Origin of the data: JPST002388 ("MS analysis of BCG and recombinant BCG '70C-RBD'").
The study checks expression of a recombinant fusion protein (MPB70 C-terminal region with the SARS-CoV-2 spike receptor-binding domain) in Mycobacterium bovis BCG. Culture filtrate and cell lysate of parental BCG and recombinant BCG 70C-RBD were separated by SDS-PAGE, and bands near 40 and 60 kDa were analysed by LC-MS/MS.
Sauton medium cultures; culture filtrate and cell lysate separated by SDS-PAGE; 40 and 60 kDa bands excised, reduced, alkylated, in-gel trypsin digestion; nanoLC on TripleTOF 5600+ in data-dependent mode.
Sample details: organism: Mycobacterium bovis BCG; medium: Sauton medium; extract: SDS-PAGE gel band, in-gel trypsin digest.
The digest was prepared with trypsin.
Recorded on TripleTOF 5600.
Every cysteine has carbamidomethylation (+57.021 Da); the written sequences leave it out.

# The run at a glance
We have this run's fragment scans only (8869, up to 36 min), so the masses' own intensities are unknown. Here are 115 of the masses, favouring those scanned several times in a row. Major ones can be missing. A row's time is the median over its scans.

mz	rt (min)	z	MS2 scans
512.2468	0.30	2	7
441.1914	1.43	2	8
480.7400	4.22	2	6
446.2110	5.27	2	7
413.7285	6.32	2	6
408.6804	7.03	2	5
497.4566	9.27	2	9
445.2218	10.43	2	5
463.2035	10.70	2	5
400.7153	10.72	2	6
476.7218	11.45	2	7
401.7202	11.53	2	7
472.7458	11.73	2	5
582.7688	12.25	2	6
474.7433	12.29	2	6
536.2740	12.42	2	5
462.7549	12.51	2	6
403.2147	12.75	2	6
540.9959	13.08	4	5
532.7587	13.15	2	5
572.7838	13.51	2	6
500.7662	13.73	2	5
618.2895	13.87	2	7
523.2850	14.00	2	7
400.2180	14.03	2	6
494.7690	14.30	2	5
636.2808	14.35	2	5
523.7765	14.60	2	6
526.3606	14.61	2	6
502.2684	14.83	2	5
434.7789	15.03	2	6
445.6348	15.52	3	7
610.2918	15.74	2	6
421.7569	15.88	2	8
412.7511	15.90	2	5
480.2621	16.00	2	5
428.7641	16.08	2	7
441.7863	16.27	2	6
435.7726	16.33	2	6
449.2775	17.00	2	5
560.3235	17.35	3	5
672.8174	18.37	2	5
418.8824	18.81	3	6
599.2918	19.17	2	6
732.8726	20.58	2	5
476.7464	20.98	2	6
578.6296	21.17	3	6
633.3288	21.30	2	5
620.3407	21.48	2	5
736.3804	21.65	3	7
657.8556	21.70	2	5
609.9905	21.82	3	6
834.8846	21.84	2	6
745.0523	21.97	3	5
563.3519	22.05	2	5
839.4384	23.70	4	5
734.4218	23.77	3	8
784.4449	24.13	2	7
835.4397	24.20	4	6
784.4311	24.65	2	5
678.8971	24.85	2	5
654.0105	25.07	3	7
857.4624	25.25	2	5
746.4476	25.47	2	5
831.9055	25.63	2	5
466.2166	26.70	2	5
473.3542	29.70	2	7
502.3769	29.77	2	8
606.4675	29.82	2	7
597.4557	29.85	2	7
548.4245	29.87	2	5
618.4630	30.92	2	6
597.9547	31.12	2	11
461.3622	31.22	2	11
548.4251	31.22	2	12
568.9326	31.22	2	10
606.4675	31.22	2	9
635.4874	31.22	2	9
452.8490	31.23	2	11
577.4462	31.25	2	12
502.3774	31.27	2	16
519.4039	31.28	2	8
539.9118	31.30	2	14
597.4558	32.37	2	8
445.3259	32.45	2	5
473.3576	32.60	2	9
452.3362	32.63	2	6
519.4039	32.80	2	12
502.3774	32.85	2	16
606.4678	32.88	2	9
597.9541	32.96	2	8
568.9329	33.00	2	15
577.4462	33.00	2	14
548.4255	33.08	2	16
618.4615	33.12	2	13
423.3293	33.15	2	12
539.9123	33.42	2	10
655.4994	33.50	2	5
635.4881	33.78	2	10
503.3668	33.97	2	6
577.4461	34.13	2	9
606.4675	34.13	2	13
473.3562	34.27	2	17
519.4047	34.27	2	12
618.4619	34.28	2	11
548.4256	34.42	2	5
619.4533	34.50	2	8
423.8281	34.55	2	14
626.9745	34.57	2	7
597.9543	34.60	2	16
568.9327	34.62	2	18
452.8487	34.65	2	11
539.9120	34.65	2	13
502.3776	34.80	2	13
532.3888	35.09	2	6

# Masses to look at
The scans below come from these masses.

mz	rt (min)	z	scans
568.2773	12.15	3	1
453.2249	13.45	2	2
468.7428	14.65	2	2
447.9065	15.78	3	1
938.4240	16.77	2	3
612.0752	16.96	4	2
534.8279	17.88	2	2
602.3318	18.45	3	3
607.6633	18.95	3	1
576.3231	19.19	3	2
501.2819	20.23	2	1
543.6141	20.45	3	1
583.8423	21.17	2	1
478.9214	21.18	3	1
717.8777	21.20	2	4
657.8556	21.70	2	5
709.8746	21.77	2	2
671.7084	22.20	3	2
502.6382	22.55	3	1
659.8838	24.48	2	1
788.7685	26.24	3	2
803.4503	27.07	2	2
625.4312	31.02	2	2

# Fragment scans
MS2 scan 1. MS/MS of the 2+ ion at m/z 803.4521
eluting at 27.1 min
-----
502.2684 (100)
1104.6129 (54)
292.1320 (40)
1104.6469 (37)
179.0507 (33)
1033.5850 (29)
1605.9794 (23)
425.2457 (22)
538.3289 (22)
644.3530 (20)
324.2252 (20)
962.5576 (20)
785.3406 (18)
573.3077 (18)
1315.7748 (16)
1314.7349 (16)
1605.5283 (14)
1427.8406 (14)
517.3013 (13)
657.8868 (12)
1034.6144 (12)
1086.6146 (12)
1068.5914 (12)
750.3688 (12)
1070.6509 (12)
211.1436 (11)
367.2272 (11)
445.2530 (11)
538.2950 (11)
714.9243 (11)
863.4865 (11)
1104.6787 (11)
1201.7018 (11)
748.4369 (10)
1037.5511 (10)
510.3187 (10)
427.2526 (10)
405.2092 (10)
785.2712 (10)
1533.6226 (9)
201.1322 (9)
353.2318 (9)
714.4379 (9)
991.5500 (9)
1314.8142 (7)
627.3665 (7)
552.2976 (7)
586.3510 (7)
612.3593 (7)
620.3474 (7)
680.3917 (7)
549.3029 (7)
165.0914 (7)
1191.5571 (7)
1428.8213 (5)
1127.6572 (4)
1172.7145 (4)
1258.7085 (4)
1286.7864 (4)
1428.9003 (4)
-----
ID: IPDVLPLDVAAPLLC
Est. probability: 99%
Fragment assignments:
* 502.2684 = y4
* 292.1320 = y2
* 1104.6469 = b11
* 179.0507 = y1
* 1033.5850 = b10
* 425.2457 = b4
* 538.3289 = b5
* 644.3530 = y6
* 962.5576 = b9
* 573.3077 = y5
* 1427.8406 = b14
* 1086.6146 = b11-18
* 1068.5914 = y10
* 211.1436 = b2
* 863.4865 = b8
* 1201.7018 = b12
* 405.2092 = y3

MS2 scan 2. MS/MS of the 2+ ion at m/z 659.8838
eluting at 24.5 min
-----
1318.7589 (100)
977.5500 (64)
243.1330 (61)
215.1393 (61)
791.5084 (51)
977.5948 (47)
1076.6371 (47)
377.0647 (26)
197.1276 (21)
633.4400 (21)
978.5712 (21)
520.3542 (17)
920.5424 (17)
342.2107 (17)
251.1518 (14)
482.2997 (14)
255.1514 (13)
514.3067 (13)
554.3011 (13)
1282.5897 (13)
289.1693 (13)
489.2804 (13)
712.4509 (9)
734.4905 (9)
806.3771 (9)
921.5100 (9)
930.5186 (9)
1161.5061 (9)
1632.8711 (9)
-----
ID: ELVGEGTLFLLK
Est. probability: 99%
Fragment assignments:
* 1318.7589 = precursor
* 977.5500 = y9
* 243.1330 = b2
* 215.1393 = a2
* 791.5084 = y7
* 1076.6371 = y10
* 633.4400 = y5
* 520.3542 = y4
* 920.5424 = y8
* 489.2804 = y9^2
* 734.4905 = y6

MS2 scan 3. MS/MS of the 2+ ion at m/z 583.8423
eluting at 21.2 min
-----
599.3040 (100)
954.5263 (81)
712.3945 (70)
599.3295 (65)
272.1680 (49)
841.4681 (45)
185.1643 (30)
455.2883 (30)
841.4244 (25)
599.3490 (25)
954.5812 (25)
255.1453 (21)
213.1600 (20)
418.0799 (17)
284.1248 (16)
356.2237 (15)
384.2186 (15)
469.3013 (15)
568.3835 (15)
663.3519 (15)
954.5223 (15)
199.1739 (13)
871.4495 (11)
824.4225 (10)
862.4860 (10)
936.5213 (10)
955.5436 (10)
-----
ID: VLLELPTEPR
Est. probability: 90%
Fragment assignments:
* 599.3040 = y5
* 954.5263 = y8
* 712.3945 = y6
* 272.1680 = y2
* 185.1643 = a2
* 455.2883 = b4
* 255.1453 = y2-17
* 213.1600 = b2
* 469.3013 = int LLEL
* 824.4225 = y7-17
* 936.5213 = y8-18

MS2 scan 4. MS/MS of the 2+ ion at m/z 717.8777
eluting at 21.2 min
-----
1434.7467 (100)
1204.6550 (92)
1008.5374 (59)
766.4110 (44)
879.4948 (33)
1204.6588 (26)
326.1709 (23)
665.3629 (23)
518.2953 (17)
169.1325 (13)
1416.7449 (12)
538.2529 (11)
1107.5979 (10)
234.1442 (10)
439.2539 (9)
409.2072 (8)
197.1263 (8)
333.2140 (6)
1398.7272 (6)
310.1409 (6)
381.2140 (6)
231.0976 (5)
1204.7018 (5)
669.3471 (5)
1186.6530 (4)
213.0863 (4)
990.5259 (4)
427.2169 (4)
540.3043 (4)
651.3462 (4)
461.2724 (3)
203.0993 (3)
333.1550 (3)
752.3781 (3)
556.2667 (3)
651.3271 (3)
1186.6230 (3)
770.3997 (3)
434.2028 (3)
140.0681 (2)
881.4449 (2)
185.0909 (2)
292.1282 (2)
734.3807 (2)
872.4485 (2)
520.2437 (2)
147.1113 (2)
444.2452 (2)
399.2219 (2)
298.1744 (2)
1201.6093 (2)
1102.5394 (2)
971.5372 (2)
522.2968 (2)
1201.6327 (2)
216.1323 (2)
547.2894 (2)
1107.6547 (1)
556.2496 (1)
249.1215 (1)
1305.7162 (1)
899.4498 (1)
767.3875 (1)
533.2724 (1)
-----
ID: ETPVELTFGQVSK
Est. probability: 99%
Fragment assignments:
* 1434.7467 = precursor
* 1008.5374 = y9
* 766.4110 = y7
* 879.4948 = y8
* 1204.6588 = y11
* 326.1709 = int PVE
* 665.3629 = y6
* 518.2953 = y5
* 538.2529 = b5-18
* 1107.5979 = y10
* 234.1442 = y2
* 439.2539 = int PVEL
* 409.2072 = b4-18
* 333.2140 = y3
* 310.1409 = b3-18
* 231.0976 = b2
* 669.3471 = b6
* 1186.6530 = y11-18
* 213.0863 = b2-18
* 990.5259 = y9-18
* 427.2169 = b4
* 540.3043 = int PVELT
* 461.2724 = y4
* 203.0993 = a2
* 333.1550 = int FGQ
* 752.3781 = b7-18
* 556.2667 = b5
* 651.3271 = b6-18
* 770.3997 = b7
* 434.2028 = int TFGQ
* 147.1113 = y1
* 444.2452 = y4-17
* 399.2219 = a4
* 298.1744 = int TPV
* 1201.6093 = b11
* 1102.5394 = b10
* 216.1323 = y2-18
* 249.1215 = int TF
* 1305.7162 = y12
* 899.4498 = b8-18

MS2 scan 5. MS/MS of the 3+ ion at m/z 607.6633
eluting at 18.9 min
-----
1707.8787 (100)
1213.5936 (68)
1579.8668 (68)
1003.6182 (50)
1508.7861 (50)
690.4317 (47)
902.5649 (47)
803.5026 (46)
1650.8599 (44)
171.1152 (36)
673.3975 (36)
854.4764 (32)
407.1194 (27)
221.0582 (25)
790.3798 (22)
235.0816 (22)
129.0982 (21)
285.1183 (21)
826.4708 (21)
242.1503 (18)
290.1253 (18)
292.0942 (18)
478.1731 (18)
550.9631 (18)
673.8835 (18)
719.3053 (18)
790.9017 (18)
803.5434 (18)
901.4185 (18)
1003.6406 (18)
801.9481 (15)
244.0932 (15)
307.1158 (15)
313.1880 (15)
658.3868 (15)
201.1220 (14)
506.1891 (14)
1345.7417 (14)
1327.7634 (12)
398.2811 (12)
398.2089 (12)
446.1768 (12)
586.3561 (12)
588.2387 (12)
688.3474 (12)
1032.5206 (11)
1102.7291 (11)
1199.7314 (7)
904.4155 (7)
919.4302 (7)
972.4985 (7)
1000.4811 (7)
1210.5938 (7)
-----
ID: LGAAM[Dioxidation]GADVTVLSQSLKK
Est. probability: 90%
Fragment assignments:
* 1707.8787 = y17
* 1579.8668 = y15
* 1003.6182 = y9
* 1508.7861 = y14
* 902.5649 = y8
* 803.5026 = y7
* 1650.8599 = y16
* 171.1152 = b2
* 673.3975 = y13^2
* 221.0582 = int M[Dioxidation]G
* 242.1503 = b3
* 550.9631 = y16^3
* 719.3053 = b8
* 901.4185 = b10-18
* 244.0932 = int GAD
* 313.1880 = b4
* 201.1220 = int VT
* 1345.7417 = y13
* 1327.7634 = y13-18
* 586.3561 = y5-17
* 919.4302 = b10
* 1000.4811 = b11-18

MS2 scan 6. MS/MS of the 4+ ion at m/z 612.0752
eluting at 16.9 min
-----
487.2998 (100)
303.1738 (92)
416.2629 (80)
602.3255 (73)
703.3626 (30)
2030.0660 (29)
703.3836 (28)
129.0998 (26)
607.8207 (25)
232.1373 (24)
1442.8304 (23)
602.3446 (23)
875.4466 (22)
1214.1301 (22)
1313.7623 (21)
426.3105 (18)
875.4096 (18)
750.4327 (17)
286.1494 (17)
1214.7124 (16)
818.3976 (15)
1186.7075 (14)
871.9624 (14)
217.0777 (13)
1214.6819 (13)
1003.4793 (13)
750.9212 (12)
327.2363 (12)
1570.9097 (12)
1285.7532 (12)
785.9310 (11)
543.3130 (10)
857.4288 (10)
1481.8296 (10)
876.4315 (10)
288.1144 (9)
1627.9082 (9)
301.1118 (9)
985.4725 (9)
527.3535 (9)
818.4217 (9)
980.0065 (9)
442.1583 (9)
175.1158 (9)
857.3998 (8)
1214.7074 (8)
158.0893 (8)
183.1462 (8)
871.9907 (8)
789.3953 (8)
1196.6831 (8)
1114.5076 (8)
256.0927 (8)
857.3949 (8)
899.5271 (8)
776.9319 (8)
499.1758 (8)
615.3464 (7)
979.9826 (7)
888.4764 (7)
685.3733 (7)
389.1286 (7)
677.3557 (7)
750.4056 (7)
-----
ID: KVVVTKDETTIVEGAGDTDAIAGR
Est. probability: 99%
Fragment assignments:
* 487.2998 = y5
* 303.1738 = y3
* 416.2629 = y4
* 602.3255 = y6
* 2030.0660 = b20
* 703.3836 = y7
* 607.8207 = precursor-17^4
* 232.1373 = y2
* 1442.8304 = b13
* 1313.7623 = b12
* 426.3105 = b4
* 875.4096 = y9
* 750.4327 = b14^2
* 286.1494 = y3-17
* 818.3976 = y8
* 1186.7075 = a11
* 871.9624 = b17^2
* 1003.4793 = y11
* 327.2363 = b3
* 785.9310 = b15^2
* 1481.8296 = b14-18
* 1627.9082 = b16
* 985.4725 = y11-18
* 527.3535 = b5
* 980.0065 = b19^2
* 175.1158 = y1
* 857.3998 = y9-18
* 1214.7074 = b11
* 158.0893 = y1-17
* 1196.6831 = b11-18
* 1114.5076 = y12-18
* 899.5271 = b8
* 776.9319 = b15-18^2
* 685.3733 = y7-18
* 389.1286 = int GDTD
* 677.3557 = b20^3

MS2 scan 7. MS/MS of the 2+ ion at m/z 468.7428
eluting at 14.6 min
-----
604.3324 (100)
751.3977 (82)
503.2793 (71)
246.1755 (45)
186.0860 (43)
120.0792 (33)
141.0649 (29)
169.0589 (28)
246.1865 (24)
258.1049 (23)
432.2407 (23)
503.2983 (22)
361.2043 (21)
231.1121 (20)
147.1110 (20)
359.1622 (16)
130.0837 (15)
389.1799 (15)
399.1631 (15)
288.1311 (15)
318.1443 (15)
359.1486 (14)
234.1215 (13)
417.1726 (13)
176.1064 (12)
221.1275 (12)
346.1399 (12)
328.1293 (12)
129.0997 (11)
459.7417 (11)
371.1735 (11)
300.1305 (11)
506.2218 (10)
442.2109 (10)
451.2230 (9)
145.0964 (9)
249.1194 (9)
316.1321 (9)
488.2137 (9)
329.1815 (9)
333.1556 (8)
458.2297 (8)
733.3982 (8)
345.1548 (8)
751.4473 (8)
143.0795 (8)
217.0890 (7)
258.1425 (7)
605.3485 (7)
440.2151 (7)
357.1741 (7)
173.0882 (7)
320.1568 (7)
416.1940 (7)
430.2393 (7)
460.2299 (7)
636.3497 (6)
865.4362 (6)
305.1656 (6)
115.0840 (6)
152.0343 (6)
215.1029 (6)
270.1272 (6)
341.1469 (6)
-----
ID: ANFTAADVK
Est. probability: 99%
Fragment assignments:
* 604.3324 = y6
* 751.3977 = y7
* 503.2793 = y5
* 246.1755 = y2
* 186.0860 = b2
* 120.0792 = imm(F)
* 169.0589 = b2-17
* 258.1049 = int AAD
* 432.2407 = y4
* 361.2043 = y3
* 231.1121 = int FT-18
* 147.1110 = y1
* 130.0837 = y1-17
* 417.1726 = b4-17
* 221.1275 = int FT-28
* 129.0997 = y1-18
* 459.7417 = precursor-18^2
* 249.1194 = int FT
* 316.1321 = b3-17
* 488.2137 = b5-17
* 333.1556 = b3
* 733.3982 = y7-18
* 143.0795 = int AA
* 357.1741 = int AADV
* 320.1568 = int FTA
* 416.1940 = b4-18
* 460.2299 = precursor-17^2
* 865.4362 = y8
* 305.1656 = a3
* 215.1029 = int DV

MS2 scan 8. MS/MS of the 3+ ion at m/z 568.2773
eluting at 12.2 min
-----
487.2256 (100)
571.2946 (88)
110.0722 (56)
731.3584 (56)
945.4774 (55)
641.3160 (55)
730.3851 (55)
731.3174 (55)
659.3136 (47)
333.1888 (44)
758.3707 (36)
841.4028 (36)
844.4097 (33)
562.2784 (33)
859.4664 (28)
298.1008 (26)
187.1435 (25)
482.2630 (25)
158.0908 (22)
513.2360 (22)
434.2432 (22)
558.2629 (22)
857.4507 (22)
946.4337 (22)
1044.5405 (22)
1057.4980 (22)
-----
ID: RSENATVTLCHTGTR
Est. probability: 90%
Fragment assignments:
* 487.2256 = b4
* 571.2946 = y5
* 110.0722 = imm(H)
* 730.3851 = a7
* 731.3174 = y6
* 659.3136 = b6
* 333.1888 = y3
* 758.3707 = b7
* 841.4028 = b8-18
* 844.4097 = y7
* 562.2784 = precursor-18^3
* 158.0908 = y1-17
* 434.2432 = y4
* 558.2629 = b5
* 1044.5405 = y9

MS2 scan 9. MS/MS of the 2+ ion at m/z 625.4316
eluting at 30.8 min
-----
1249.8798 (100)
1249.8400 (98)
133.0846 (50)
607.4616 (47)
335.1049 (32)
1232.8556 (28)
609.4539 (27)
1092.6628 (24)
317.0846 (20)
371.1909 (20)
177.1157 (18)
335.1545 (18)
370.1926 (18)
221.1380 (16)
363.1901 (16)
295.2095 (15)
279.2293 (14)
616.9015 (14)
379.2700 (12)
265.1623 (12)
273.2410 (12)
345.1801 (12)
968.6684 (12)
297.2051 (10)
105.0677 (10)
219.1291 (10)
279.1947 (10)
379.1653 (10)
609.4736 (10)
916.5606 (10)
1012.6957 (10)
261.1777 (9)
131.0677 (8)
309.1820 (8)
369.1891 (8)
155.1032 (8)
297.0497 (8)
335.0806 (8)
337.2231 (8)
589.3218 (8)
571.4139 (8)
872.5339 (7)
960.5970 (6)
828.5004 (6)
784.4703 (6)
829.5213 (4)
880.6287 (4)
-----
ID: unknown

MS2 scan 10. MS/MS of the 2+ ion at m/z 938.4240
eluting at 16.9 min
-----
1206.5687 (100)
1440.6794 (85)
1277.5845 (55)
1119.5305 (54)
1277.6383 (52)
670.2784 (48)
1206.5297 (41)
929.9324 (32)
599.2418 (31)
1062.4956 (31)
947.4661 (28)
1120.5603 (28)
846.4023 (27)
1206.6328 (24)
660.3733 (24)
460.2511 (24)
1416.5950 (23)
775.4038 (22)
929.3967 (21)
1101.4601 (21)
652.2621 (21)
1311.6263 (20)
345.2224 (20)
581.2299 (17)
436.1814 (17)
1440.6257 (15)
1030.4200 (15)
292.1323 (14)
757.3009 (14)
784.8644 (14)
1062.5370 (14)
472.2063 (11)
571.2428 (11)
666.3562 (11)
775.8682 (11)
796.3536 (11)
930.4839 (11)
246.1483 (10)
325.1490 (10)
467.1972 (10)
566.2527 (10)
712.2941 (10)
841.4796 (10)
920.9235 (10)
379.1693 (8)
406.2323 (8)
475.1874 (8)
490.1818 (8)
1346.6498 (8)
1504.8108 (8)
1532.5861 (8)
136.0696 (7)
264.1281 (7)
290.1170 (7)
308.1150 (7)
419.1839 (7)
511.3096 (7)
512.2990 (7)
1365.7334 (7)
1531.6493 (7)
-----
ID: SGYQYASGDTADTVDVAR
Est. probability: 99%
Fragment assignments:
* 1206.5687 = y12
* 1440.6794 = y14
* 1277.5845 = y13
* 1119.5305 = y11
* 670.2784 = b6
* 599.2418 = b5
* 1062.4956 = y10
* 947.4661 = y9
* 660.3733 = y6
* 460.2511 = y4
* 1416.5950 = b14
* 775.4038 = y7
* 1101.4601 = b11
* 652.2621 = b6-18
* 345.2224 = y3
* 581.2299 = b5-18
* 436.1814 = b4
* 1030.4200 = b10
* 757.3009 = b7
* 784.8644 = y15^2
* 775.8682 = y15-18^2
* 290.1170 = b3-18

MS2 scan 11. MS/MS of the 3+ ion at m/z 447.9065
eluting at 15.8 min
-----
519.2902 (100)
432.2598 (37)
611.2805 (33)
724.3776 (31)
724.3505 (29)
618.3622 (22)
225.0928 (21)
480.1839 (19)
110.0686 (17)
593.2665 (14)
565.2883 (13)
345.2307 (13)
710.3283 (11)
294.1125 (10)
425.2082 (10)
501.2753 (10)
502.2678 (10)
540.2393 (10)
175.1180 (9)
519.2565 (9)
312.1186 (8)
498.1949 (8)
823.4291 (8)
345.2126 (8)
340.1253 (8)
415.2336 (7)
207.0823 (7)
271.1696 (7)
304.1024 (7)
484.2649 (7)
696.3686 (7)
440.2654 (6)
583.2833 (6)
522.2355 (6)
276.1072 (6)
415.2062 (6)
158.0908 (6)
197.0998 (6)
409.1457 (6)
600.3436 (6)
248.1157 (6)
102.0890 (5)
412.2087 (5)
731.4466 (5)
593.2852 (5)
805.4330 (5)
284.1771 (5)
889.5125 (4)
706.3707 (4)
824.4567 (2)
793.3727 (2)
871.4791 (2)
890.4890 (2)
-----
ID: IDSHSALVSSGLR
Est. probability: 99%
Fragment assignments:
* 519.2902 = y5
* 432.2598 = y4
* 611.2805 = b6
* 724.3505 = b7
* 618.3622 = y6
* 110.0686 = imm(H)
* 593.2665 = b6-18
* 345.2307 = y3
* 501.2753 = y5-18
* 502.2678 = y5-17
* 540.2393 = b5
* 175.1180 = y1
* 823.4291 = b8
* 340.1253 = int DSH
* 415.2336 = y4-17
* 696.3686 = a7
* 583.2833 = a6
* 522.2355 = b5-18
* 158.0908 = y1-17
* 600.3436 = y6-18
* 731.4466 = y7
* 805.4330 = b8-18
* 889.5125 = y9

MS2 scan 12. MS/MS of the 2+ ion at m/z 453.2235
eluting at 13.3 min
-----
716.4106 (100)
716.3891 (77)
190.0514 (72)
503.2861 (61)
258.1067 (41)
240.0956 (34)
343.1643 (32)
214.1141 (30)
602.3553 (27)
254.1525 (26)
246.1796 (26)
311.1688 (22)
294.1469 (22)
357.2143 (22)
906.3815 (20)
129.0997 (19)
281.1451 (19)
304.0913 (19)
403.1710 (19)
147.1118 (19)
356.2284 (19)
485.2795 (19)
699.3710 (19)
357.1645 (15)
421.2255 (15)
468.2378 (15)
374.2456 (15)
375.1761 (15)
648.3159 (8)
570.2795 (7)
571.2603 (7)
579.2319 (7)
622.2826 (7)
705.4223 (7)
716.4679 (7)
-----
ID: [Acetyl]-M[Oxidation]NVEQVK
Est. probability: 99%
Fragment assignments:
* 716.3891 = y6
* 190.0514 = b1
* 503.2861 = y4
* 258.1067 = int EQ
* 240.0956 = b2-64
* 602.3553 = y5
* 246.1796 = y2
* 357.2143 = y3-17
* 129.0997 = y1-18
* 304.0913 = b2
* 403.1710 = b3
* 147.1118 = y1
* 356.2284 = y3-18
* 485.2795 = y4-18
* 699.3710 = y6-17
* 374.2456 = y3
* 375.1761 = a3

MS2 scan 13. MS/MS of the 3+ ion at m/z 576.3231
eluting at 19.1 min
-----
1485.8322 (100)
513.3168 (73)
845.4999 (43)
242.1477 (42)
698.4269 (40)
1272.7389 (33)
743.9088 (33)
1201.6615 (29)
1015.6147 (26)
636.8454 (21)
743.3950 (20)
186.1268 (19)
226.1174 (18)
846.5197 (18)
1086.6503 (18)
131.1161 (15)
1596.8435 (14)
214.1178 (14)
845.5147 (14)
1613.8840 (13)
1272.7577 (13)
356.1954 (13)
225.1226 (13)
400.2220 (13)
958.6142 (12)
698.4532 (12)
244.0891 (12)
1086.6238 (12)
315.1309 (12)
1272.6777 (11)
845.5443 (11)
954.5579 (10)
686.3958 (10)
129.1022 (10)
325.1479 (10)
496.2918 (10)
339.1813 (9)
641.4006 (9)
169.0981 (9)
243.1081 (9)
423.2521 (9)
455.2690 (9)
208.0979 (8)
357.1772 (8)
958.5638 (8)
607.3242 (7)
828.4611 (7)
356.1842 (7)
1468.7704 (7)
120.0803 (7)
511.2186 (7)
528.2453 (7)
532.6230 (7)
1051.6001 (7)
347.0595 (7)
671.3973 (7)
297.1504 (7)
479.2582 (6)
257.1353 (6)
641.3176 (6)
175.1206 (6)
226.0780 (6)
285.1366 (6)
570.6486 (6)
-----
ID: LQNVADAGIFGKPQLR
Est. probability: 99%
Fragment assignments:
* 1485.8322 = y14
* 513.3168 = y4
* 845.4999 = y7
* 242.1477 = b2
* 698.4269 = y6
* 1201.6615 = y11
* 1015.6147 = y9
* 636.8454 = y12^2
* 226.1174 = int PQ
* 1086.6503 = y10
* 1596.8435 = y15-17
* 214.1178 = int NV
* 1613.8840 = y15
* 356.1954 = b3
* 225.1226 = b2-17
* 315.1309 = int ADAG
* 686.3958 = y13^2
* 496.2918 = y4-17
* 641.4006 = y5
* 243.1081 = int QN
* 423.2521 = y7^2
* 455.2690 = b4
* 357.1772 = int VADA
* 828.4611 = y7-17
* 1468.7704 = y14-17
* 120.0803 = imm(F)
* 641.3176 = b6
* 175.1206 = y1
* 570.6486 = precursor-17^3

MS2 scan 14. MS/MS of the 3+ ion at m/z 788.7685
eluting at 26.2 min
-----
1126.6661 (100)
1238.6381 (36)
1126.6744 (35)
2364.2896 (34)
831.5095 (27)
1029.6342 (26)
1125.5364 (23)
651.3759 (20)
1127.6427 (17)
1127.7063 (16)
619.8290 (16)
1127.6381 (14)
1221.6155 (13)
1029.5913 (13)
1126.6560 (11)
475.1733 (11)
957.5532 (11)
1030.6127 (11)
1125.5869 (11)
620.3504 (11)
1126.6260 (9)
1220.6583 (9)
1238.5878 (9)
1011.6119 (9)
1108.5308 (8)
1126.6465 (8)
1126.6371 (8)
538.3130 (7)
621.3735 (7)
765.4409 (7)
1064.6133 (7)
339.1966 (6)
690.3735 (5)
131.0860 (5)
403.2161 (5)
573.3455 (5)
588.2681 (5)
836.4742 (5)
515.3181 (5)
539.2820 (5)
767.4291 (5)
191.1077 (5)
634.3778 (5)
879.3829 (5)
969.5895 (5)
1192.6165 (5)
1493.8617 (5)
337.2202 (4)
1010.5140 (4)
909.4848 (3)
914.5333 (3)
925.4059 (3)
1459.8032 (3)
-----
ID: PQIQALNSGTDLPPTPISVIFR
Est. probability: 90%
Fragment assignments:
* 1126.6661 = y10
* 1238.6381 = b12
* 2364.2896 = precursor
* 831.5095 = y7
* 1125.5364 = b11
* 651.3759 = b6
* 1221.6155 = b12-17
* 1029.5913 = y9
* 1011.6119 = y9-18
* 1108.5308 = b11-17
* 621.3735 = y5
* 339.1966 = b3
* 515.3181 = y9^2
* 1010.5140 = b10
* 909.4848 = b9
* 914.5333 = y8-18

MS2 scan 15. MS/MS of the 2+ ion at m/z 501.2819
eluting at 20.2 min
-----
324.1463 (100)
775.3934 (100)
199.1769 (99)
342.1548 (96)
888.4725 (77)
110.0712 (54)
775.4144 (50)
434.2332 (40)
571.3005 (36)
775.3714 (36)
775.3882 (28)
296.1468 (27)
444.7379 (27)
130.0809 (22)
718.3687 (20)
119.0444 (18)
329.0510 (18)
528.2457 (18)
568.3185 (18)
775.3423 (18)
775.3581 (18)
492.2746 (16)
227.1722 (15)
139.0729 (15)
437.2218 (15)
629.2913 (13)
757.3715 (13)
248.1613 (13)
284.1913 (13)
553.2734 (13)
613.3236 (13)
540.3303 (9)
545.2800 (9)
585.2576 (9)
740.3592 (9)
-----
ID: LLGFHWTK
Est. probability: 99%
Fragment assignments:
* 324.1463 = int HW
* 199.1769 = a2
* 342.1548 = int GFH
* 888.4725 = y7
* 110.0712 = imm(H)
* 434.2332 = y3
* 571.3005 = y4
* 775.3882 = y6
* 444.7379 = y7^2
* 718.3687 = y5
* 568.3185 = b5
* 492.2746 = precursor-18^2
* 227.1722 = b2
* 757.3715 = y6-18
* 248.1613 = y2
* 284.1913 = b3
* 540.3303 = a5

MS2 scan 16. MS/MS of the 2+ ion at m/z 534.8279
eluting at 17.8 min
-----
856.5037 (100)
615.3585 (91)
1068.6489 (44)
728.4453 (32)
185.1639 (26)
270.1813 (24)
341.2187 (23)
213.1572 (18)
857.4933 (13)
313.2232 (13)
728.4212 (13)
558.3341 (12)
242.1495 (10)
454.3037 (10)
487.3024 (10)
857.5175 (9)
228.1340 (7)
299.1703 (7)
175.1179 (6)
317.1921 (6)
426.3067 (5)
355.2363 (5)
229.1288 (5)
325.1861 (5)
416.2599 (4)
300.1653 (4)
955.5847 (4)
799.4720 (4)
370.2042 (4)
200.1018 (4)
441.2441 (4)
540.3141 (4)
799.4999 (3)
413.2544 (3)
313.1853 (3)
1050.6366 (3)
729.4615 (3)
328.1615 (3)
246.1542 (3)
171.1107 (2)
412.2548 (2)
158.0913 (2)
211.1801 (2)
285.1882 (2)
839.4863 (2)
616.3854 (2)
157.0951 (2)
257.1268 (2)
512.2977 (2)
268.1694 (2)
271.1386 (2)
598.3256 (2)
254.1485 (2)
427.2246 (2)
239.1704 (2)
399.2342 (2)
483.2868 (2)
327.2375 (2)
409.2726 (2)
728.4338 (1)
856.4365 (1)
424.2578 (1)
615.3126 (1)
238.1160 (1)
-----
ID: LVGAIGAAVAAR
Est. probability: 99%
Fragment assignments:
* 856.5037 = y10
* 615.3585 = y7
* 1068.6489 = precursor
* 728.4453 = y8
* 185.1639 = a2
* 270.1813 = b3
* 341.2187 = b4
* 213.1572 = b2
* 313.2232 = a4
* 558.3341 = y6
* 242.1495 = int GAI
* 454.3037 = b5
* 487.3024 = y5
* 228.1340 = int VGA
* 299.1703 = int GAIG
* 175.1179 = y1
* 317.1921 = y3
* 426.3067 = a5
* 229.1288 = y2-17
* 416.2599 = y4
* 300.1653 = y3-17
* 955.5847 = y11
* 799.4720 = y9
* 200.1018 = int GAA
* 313.1853 = int AIGA
* 246.1542 = y2
* 158.0913 = y1-17
* 839.4863 = y10-17
* 598.3256 = y7-17
* 399.2342 = y4-17

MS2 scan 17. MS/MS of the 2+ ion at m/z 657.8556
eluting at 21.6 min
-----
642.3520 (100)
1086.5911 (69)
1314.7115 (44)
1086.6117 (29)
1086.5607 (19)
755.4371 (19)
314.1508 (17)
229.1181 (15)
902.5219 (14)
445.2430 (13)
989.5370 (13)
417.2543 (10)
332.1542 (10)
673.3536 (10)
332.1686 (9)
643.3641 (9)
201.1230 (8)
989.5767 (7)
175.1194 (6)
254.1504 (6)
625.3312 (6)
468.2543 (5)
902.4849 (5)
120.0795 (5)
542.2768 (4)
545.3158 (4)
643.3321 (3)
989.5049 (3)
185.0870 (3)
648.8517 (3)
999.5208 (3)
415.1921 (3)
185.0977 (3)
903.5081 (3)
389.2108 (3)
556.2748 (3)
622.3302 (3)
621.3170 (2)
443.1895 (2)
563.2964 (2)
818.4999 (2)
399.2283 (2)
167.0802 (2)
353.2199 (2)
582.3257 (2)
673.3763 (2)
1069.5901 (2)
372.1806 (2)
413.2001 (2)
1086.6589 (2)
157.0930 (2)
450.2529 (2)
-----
ID: VEPSFLPGVVDR
Est. probability: 99%
Fragment assignments:
* 642.3520 = y6
* 1086.5911 = y10
* 755.4371 = y7
* 229.1181 = b2
* 902.5219 = y8
* 445.2430 = int PSFL
* 989.5370 = y9
* 673.3536 = b6
* 201.1230 = a2
* 175.1194 = y1
* 254.1504 = int PGV
* 625.3312 = y6-17
* 120.0795 = imm(F)
* 648.8517 = precursor-18^2
* 389.2108 = y3
* 353.2199 = int PGVV
* 372.1806 = y3-17
* 413.2001 = b4

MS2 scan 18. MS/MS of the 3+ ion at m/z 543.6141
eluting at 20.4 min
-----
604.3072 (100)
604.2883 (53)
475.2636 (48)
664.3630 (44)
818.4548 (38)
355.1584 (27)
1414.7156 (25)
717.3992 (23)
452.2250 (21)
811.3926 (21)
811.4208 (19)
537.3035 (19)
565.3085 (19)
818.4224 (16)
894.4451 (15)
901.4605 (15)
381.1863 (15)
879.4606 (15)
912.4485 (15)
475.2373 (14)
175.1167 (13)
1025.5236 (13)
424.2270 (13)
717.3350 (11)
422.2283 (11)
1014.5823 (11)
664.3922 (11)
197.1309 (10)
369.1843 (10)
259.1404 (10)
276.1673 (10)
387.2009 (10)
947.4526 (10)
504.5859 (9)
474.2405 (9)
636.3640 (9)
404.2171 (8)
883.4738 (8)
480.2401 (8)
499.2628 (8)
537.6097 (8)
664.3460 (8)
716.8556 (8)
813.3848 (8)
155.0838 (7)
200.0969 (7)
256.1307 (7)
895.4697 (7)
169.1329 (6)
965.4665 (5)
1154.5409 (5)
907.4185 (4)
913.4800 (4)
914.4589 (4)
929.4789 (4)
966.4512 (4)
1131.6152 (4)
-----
ID: VPPGEALM[Oxidation]TLEAQTR
Est. probability: 99%
Fragment assignments:
* 604.3072 = y5
* 475.2636 = y4
* 664.3630 = b7
* 355.1584 = int PGEA
* 1414.7156 = y13-18
* 717.3992 = y6
* 811.3926 = b8
* 818.4224 = y7
* 894.4451 = b9-18
* 912.4485 = b9
* 175.1167 = y1
* 1025.5236 = b10
* 197.1309 = b2
* 259.1404 = y2-17
* 276.1673 = y2
* 387.2009 = y3-17
* 947.4526 = y8-18
* 474.2405 = y8-18^2
* 636.3640 = a7
* 480.2401 = b5
* 537.6097 = precursor-18^3
* 716.8556 = y13^2
* 169.1329 = a2
* 965.4665 = y8

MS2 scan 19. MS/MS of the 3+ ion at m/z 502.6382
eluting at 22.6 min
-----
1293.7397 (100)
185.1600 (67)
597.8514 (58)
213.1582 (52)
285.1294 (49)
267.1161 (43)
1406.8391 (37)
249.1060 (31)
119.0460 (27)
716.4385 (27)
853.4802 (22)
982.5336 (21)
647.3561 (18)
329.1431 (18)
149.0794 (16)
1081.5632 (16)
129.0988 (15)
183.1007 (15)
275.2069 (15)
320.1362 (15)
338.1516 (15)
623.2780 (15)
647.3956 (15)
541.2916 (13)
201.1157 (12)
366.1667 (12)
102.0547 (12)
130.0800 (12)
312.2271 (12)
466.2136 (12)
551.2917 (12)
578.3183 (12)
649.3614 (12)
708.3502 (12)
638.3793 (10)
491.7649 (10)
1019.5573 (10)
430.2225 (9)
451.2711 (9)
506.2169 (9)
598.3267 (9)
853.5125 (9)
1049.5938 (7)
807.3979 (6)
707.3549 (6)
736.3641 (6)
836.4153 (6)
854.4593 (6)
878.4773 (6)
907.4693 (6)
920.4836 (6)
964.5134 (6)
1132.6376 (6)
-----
ID: VLVLVEHAEGALKK
Est. probability: 99%
Fragment assignments:
* 1293.7397 = y12
* 597.8514 = y11^2
* 213.1582 = b2
* 1406.8391 = y13
* 716.4385 = y7
* 853.4802 = y8
* 982.5336 = y9
* 329.1431 = int AEGA
* 275.2069 = y2
* 102.0547 = imm(E)
* 312.2271 = b3
* 638.3793 = y12-18^2
* 491.7649 = y9^2
* 964.5134 = y9-18

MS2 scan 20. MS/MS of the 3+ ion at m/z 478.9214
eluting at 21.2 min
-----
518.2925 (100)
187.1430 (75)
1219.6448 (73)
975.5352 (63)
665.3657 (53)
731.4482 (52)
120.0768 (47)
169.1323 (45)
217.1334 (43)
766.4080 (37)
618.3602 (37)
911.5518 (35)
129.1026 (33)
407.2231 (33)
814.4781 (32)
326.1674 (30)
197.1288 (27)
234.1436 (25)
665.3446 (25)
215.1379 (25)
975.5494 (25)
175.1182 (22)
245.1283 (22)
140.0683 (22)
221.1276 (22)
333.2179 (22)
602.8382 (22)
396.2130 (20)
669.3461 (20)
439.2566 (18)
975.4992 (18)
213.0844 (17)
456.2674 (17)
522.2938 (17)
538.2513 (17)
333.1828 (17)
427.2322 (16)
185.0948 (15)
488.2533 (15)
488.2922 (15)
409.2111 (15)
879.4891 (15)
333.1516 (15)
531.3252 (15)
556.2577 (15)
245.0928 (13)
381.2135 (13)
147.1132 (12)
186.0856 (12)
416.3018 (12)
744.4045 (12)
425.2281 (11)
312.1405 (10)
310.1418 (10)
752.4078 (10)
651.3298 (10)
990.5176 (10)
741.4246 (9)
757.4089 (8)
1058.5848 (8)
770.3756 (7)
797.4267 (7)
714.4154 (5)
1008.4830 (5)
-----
The same neutral mass as scan 4, in a different charge state and at about the same time. Shared peaks include that scan's b6, y1, y2, y3, y5, y6, y7 and y8.
ID: ETPVELTFGQVSK
Est. probability: 99%
Fragment assignments:
* 518.2925 = y5
* 665.3657 = y6
* 766.4080 = y7
* 129.1026 = y1-18
* 234.1436 = y2
* 333.2179 = y3
* 602.8382 = y11^2
* 669.3461 = b6
* 439.2566 = int PVEL
* 213.0844 = b2-18
* 538.2513 = b5-18
* 333.1828 = y6^2
* 409.2111 = b4-18
* 879.4891 = y8
* 556.2577 = b5
* 147.1132 = y1
* 310.1418 = b3-18
* 651.3298 = b6-18
* 990.5176 = y9-18

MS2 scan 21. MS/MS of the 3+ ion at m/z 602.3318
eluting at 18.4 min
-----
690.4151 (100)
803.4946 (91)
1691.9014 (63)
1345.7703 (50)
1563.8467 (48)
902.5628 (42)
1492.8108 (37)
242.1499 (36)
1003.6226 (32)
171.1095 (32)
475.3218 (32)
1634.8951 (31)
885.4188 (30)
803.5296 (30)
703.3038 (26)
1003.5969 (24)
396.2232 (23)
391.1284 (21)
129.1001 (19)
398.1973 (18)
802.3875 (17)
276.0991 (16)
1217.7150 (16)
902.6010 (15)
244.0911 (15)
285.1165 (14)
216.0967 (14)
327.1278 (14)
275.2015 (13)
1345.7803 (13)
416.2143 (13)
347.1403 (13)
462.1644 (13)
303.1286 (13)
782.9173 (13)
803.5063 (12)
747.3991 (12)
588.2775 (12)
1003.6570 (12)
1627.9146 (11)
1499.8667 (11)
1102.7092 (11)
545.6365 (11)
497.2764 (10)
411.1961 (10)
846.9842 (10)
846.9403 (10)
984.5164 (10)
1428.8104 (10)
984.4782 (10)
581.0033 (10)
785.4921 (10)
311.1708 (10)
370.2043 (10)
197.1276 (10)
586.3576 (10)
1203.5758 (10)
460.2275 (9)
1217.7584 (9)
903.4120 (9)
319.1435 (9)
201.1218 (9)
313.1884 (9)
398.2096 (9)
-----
Compared with scan 5, the neutral mass is about 15.99 Da lighter. Recurring here: scan 5's b2, b3, b4, y7, y8, y9 and y13. Shifted by that mass: that scan's b8 to 703.3038, y14 to 1492.8108, y15 to 1563.8467, y16 to 1634.8951, y17 to 1691.9014.
ID: LGAAM[Oxidation]GADVTVLSQSLKK
Est. probability: 99%
Fragment assignments:
* 690.4151 = y6
* 803.4946 = y7
* 1691.9014 = y17
* 1345.7703 = y13
* 1563.8467 = y15
* 902.5628 = y8
* 1492.8108 = y14
* 242.1499 = b3
* 1003.6226 = y9
* 171.1095 = b2
* 475.3218 = y4
* 1634.8951 = y16
* 885.4188 = b10-18
* 703.3038 = b8
* 396.2232 = b5-64
* 391.1284 = int M[Oxidation]GAD
* 802.3875 = b9
* 276.0991 = int AM[Oxidation]G
* 1217.7150 = y11
* 244.0911 = int GAD
* 216.0967 = int SQ
* 416.2143 = int LSQS
* 347.1403 = int GAAM[Oxidation]
* 303.1286 = int SQS
* 588.2775 = b7
* 1428.8104 = y14-64
* 984.4782 = b11-18
* 581.0033 = precursor-64^3
* 785.4921 = y7-18
* 586.3576 = y5-17
* 460.2275 = b5
* 903.4120 = b10
* 201.1218 = int VT
* 313.1884 = b4

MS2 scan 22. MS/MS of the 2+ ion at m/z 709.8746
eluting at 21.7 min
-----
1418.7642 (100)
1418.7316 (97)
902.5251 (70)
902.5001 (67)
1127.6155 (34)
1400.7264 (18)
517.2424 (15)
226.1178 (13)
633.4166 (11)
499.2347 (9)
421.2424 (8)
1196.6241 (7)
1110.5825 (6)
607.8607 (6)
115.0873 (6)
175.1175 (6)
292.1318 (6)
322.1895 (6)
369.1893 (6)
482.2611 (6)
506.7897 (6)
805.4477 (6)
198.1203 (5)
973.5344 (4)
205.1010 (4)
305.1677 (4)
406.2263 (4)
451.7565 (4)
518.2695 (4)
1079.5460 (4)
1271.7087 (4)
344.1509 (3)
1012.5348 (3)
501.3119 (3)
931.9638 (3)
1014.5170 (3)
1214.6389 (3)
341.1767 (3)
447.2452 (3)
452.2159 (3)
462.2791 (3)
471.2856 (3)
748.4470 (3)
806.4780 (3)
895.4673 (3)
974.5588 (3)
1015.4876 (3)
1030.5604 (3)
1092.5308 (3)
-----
ID: FGSPQPGDVIVFR
Est. probability: 99%
Fragment assignments:
* 1418.7316 = precursor
* 902.5001 = y8
* 1127.6155 = y10
* 517.2424 = b5
* 633.4166 = y5
* 499.2347 = b5-18
* 1196.6241 = y11-18
* 1110.5825 = y10-17
* 175.1175 = y1
* 292.1318 = b3
* 322.1895 = y2
* 482.2611 = int PGDVI
* 506.7897 = y9-18^2
* 805.4477 = y7
* 205.1010 = b2
* 451.7565 = y8^2
* 1079.5460 = b11-18
* 1214.6389 = y11
* 748.4470 = y6
* 1030.5604 = y9

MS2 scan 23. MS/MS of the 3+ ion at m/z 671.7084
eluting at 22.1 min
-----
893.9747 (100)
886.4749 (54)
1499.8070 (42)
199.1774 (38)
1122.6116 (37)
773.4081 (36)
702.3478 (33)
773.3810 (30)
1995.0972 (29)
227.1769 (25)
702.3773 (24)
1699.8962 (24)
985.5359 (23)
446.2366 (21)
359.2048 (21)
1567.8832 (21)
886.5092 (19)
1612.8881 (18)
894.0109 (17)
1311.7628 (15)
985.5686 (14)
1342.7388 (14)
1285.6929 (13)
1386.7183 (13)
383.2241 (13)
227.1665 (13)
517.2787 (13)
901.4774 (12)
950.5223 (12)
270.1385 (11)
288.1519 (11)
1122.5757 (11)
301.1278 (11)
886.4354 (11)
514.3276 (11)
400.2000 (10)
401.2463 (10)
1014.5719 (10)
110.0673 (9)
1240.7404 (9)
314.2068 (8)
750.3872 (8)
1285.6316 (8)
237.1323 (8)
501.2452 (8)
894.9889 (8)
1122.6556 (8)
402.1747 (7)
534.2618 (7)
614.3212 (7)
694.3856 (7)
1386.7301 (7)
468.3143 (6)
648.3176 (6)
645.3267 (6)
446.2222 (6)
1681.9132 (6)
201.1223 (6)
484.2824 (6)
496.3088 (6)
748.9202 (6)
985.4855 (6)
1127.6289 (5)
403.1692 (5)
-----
ID: LLSSILTYHVIAGQASPSR
Est. probability: 99%
Fragment assignments:
* 893.9747 = y17^2
* 886.4749 = y9
* 1499.8070 = y14
* 199.1774 = a2
* 1122.6116 = y11
* 702.3478 = y7
* 773.3810 = y8
* 227.1769 = b2
* 1699.8962 = y16
* 985.5359 = y10
* 446.2366 = y4
* 359.2048 = y3
* 1567.8832 = b15
* 1612.8881 = y15
* 1311.7628 = b12
* 1386.7183 = y13
* 383.2241 = b4-18
* 517.2787 = y5
* 950.5223 = y18^2
* 301.1278 = int YH
* 514.3276 = b5
* 400.2000 = int YHV
* 401.2463 = b4
* 1240.7404 = b11
* 314.2068 = b3
* 750.3872 = y14^2
* 501.2452 = int TYHV
* 402.1747 = int TYH
* 645.3267 = y6
* 1681.9132 = y16-18
* 201.1223 = int LS
* 496.3088 = b5-18
* 748.9202 = b14^2
* 1127.6289 = b10

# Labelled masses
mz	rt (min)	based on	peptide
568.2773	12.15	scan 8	RSENATVTLCHTGTR
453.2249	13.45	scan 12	[Acetyl]-M[Oxidation]NVEQVK
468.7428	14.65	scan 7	ANFTAADVK
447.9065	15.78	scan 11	IDSHSALVSSGLR
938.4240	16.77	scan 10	SGYQYASGDTADTVDVAR
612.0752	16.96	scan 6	KVVVTKDETTIVEGAGDTDAIAGR
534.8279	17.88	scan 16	LVGAIGAAVAAR
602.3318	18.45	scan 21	LGAAM[Oxidation]GADVTVLSQSLKK
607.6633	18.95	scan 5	LGAAM[Dioxidation]GADVTVLSQSLKK
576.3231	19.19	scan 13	LQNVADAGIFGKPQLR
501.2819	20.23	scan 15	LLGFHWTK
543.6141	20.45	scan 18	VPPGEALM[Oxidation]TLEAQTR
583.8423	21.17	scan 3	VLLELPTEPR
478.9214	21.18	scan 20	ETPVELTFGQVSK
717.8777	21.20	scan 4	ETPVELTFGQVSK
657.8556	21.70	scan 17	VEPSFLPGVVDR
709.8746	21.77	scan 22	FGSPQPGDVIVFR
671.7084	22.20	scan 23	LLSSILTYHVIAGQASPSR
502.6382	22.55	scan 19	VLVLVEHAEGALKK
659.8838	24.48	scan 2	ELVGEGTLFLLK
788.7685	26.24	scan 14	PQIQALNSGTDLPPTPISVIFR
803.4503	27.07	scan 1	IPDVLPLDVAAPLLC
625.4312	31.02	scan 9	probably an ethoxylated polymer, one of a series 44.026 Da apart in neutral mass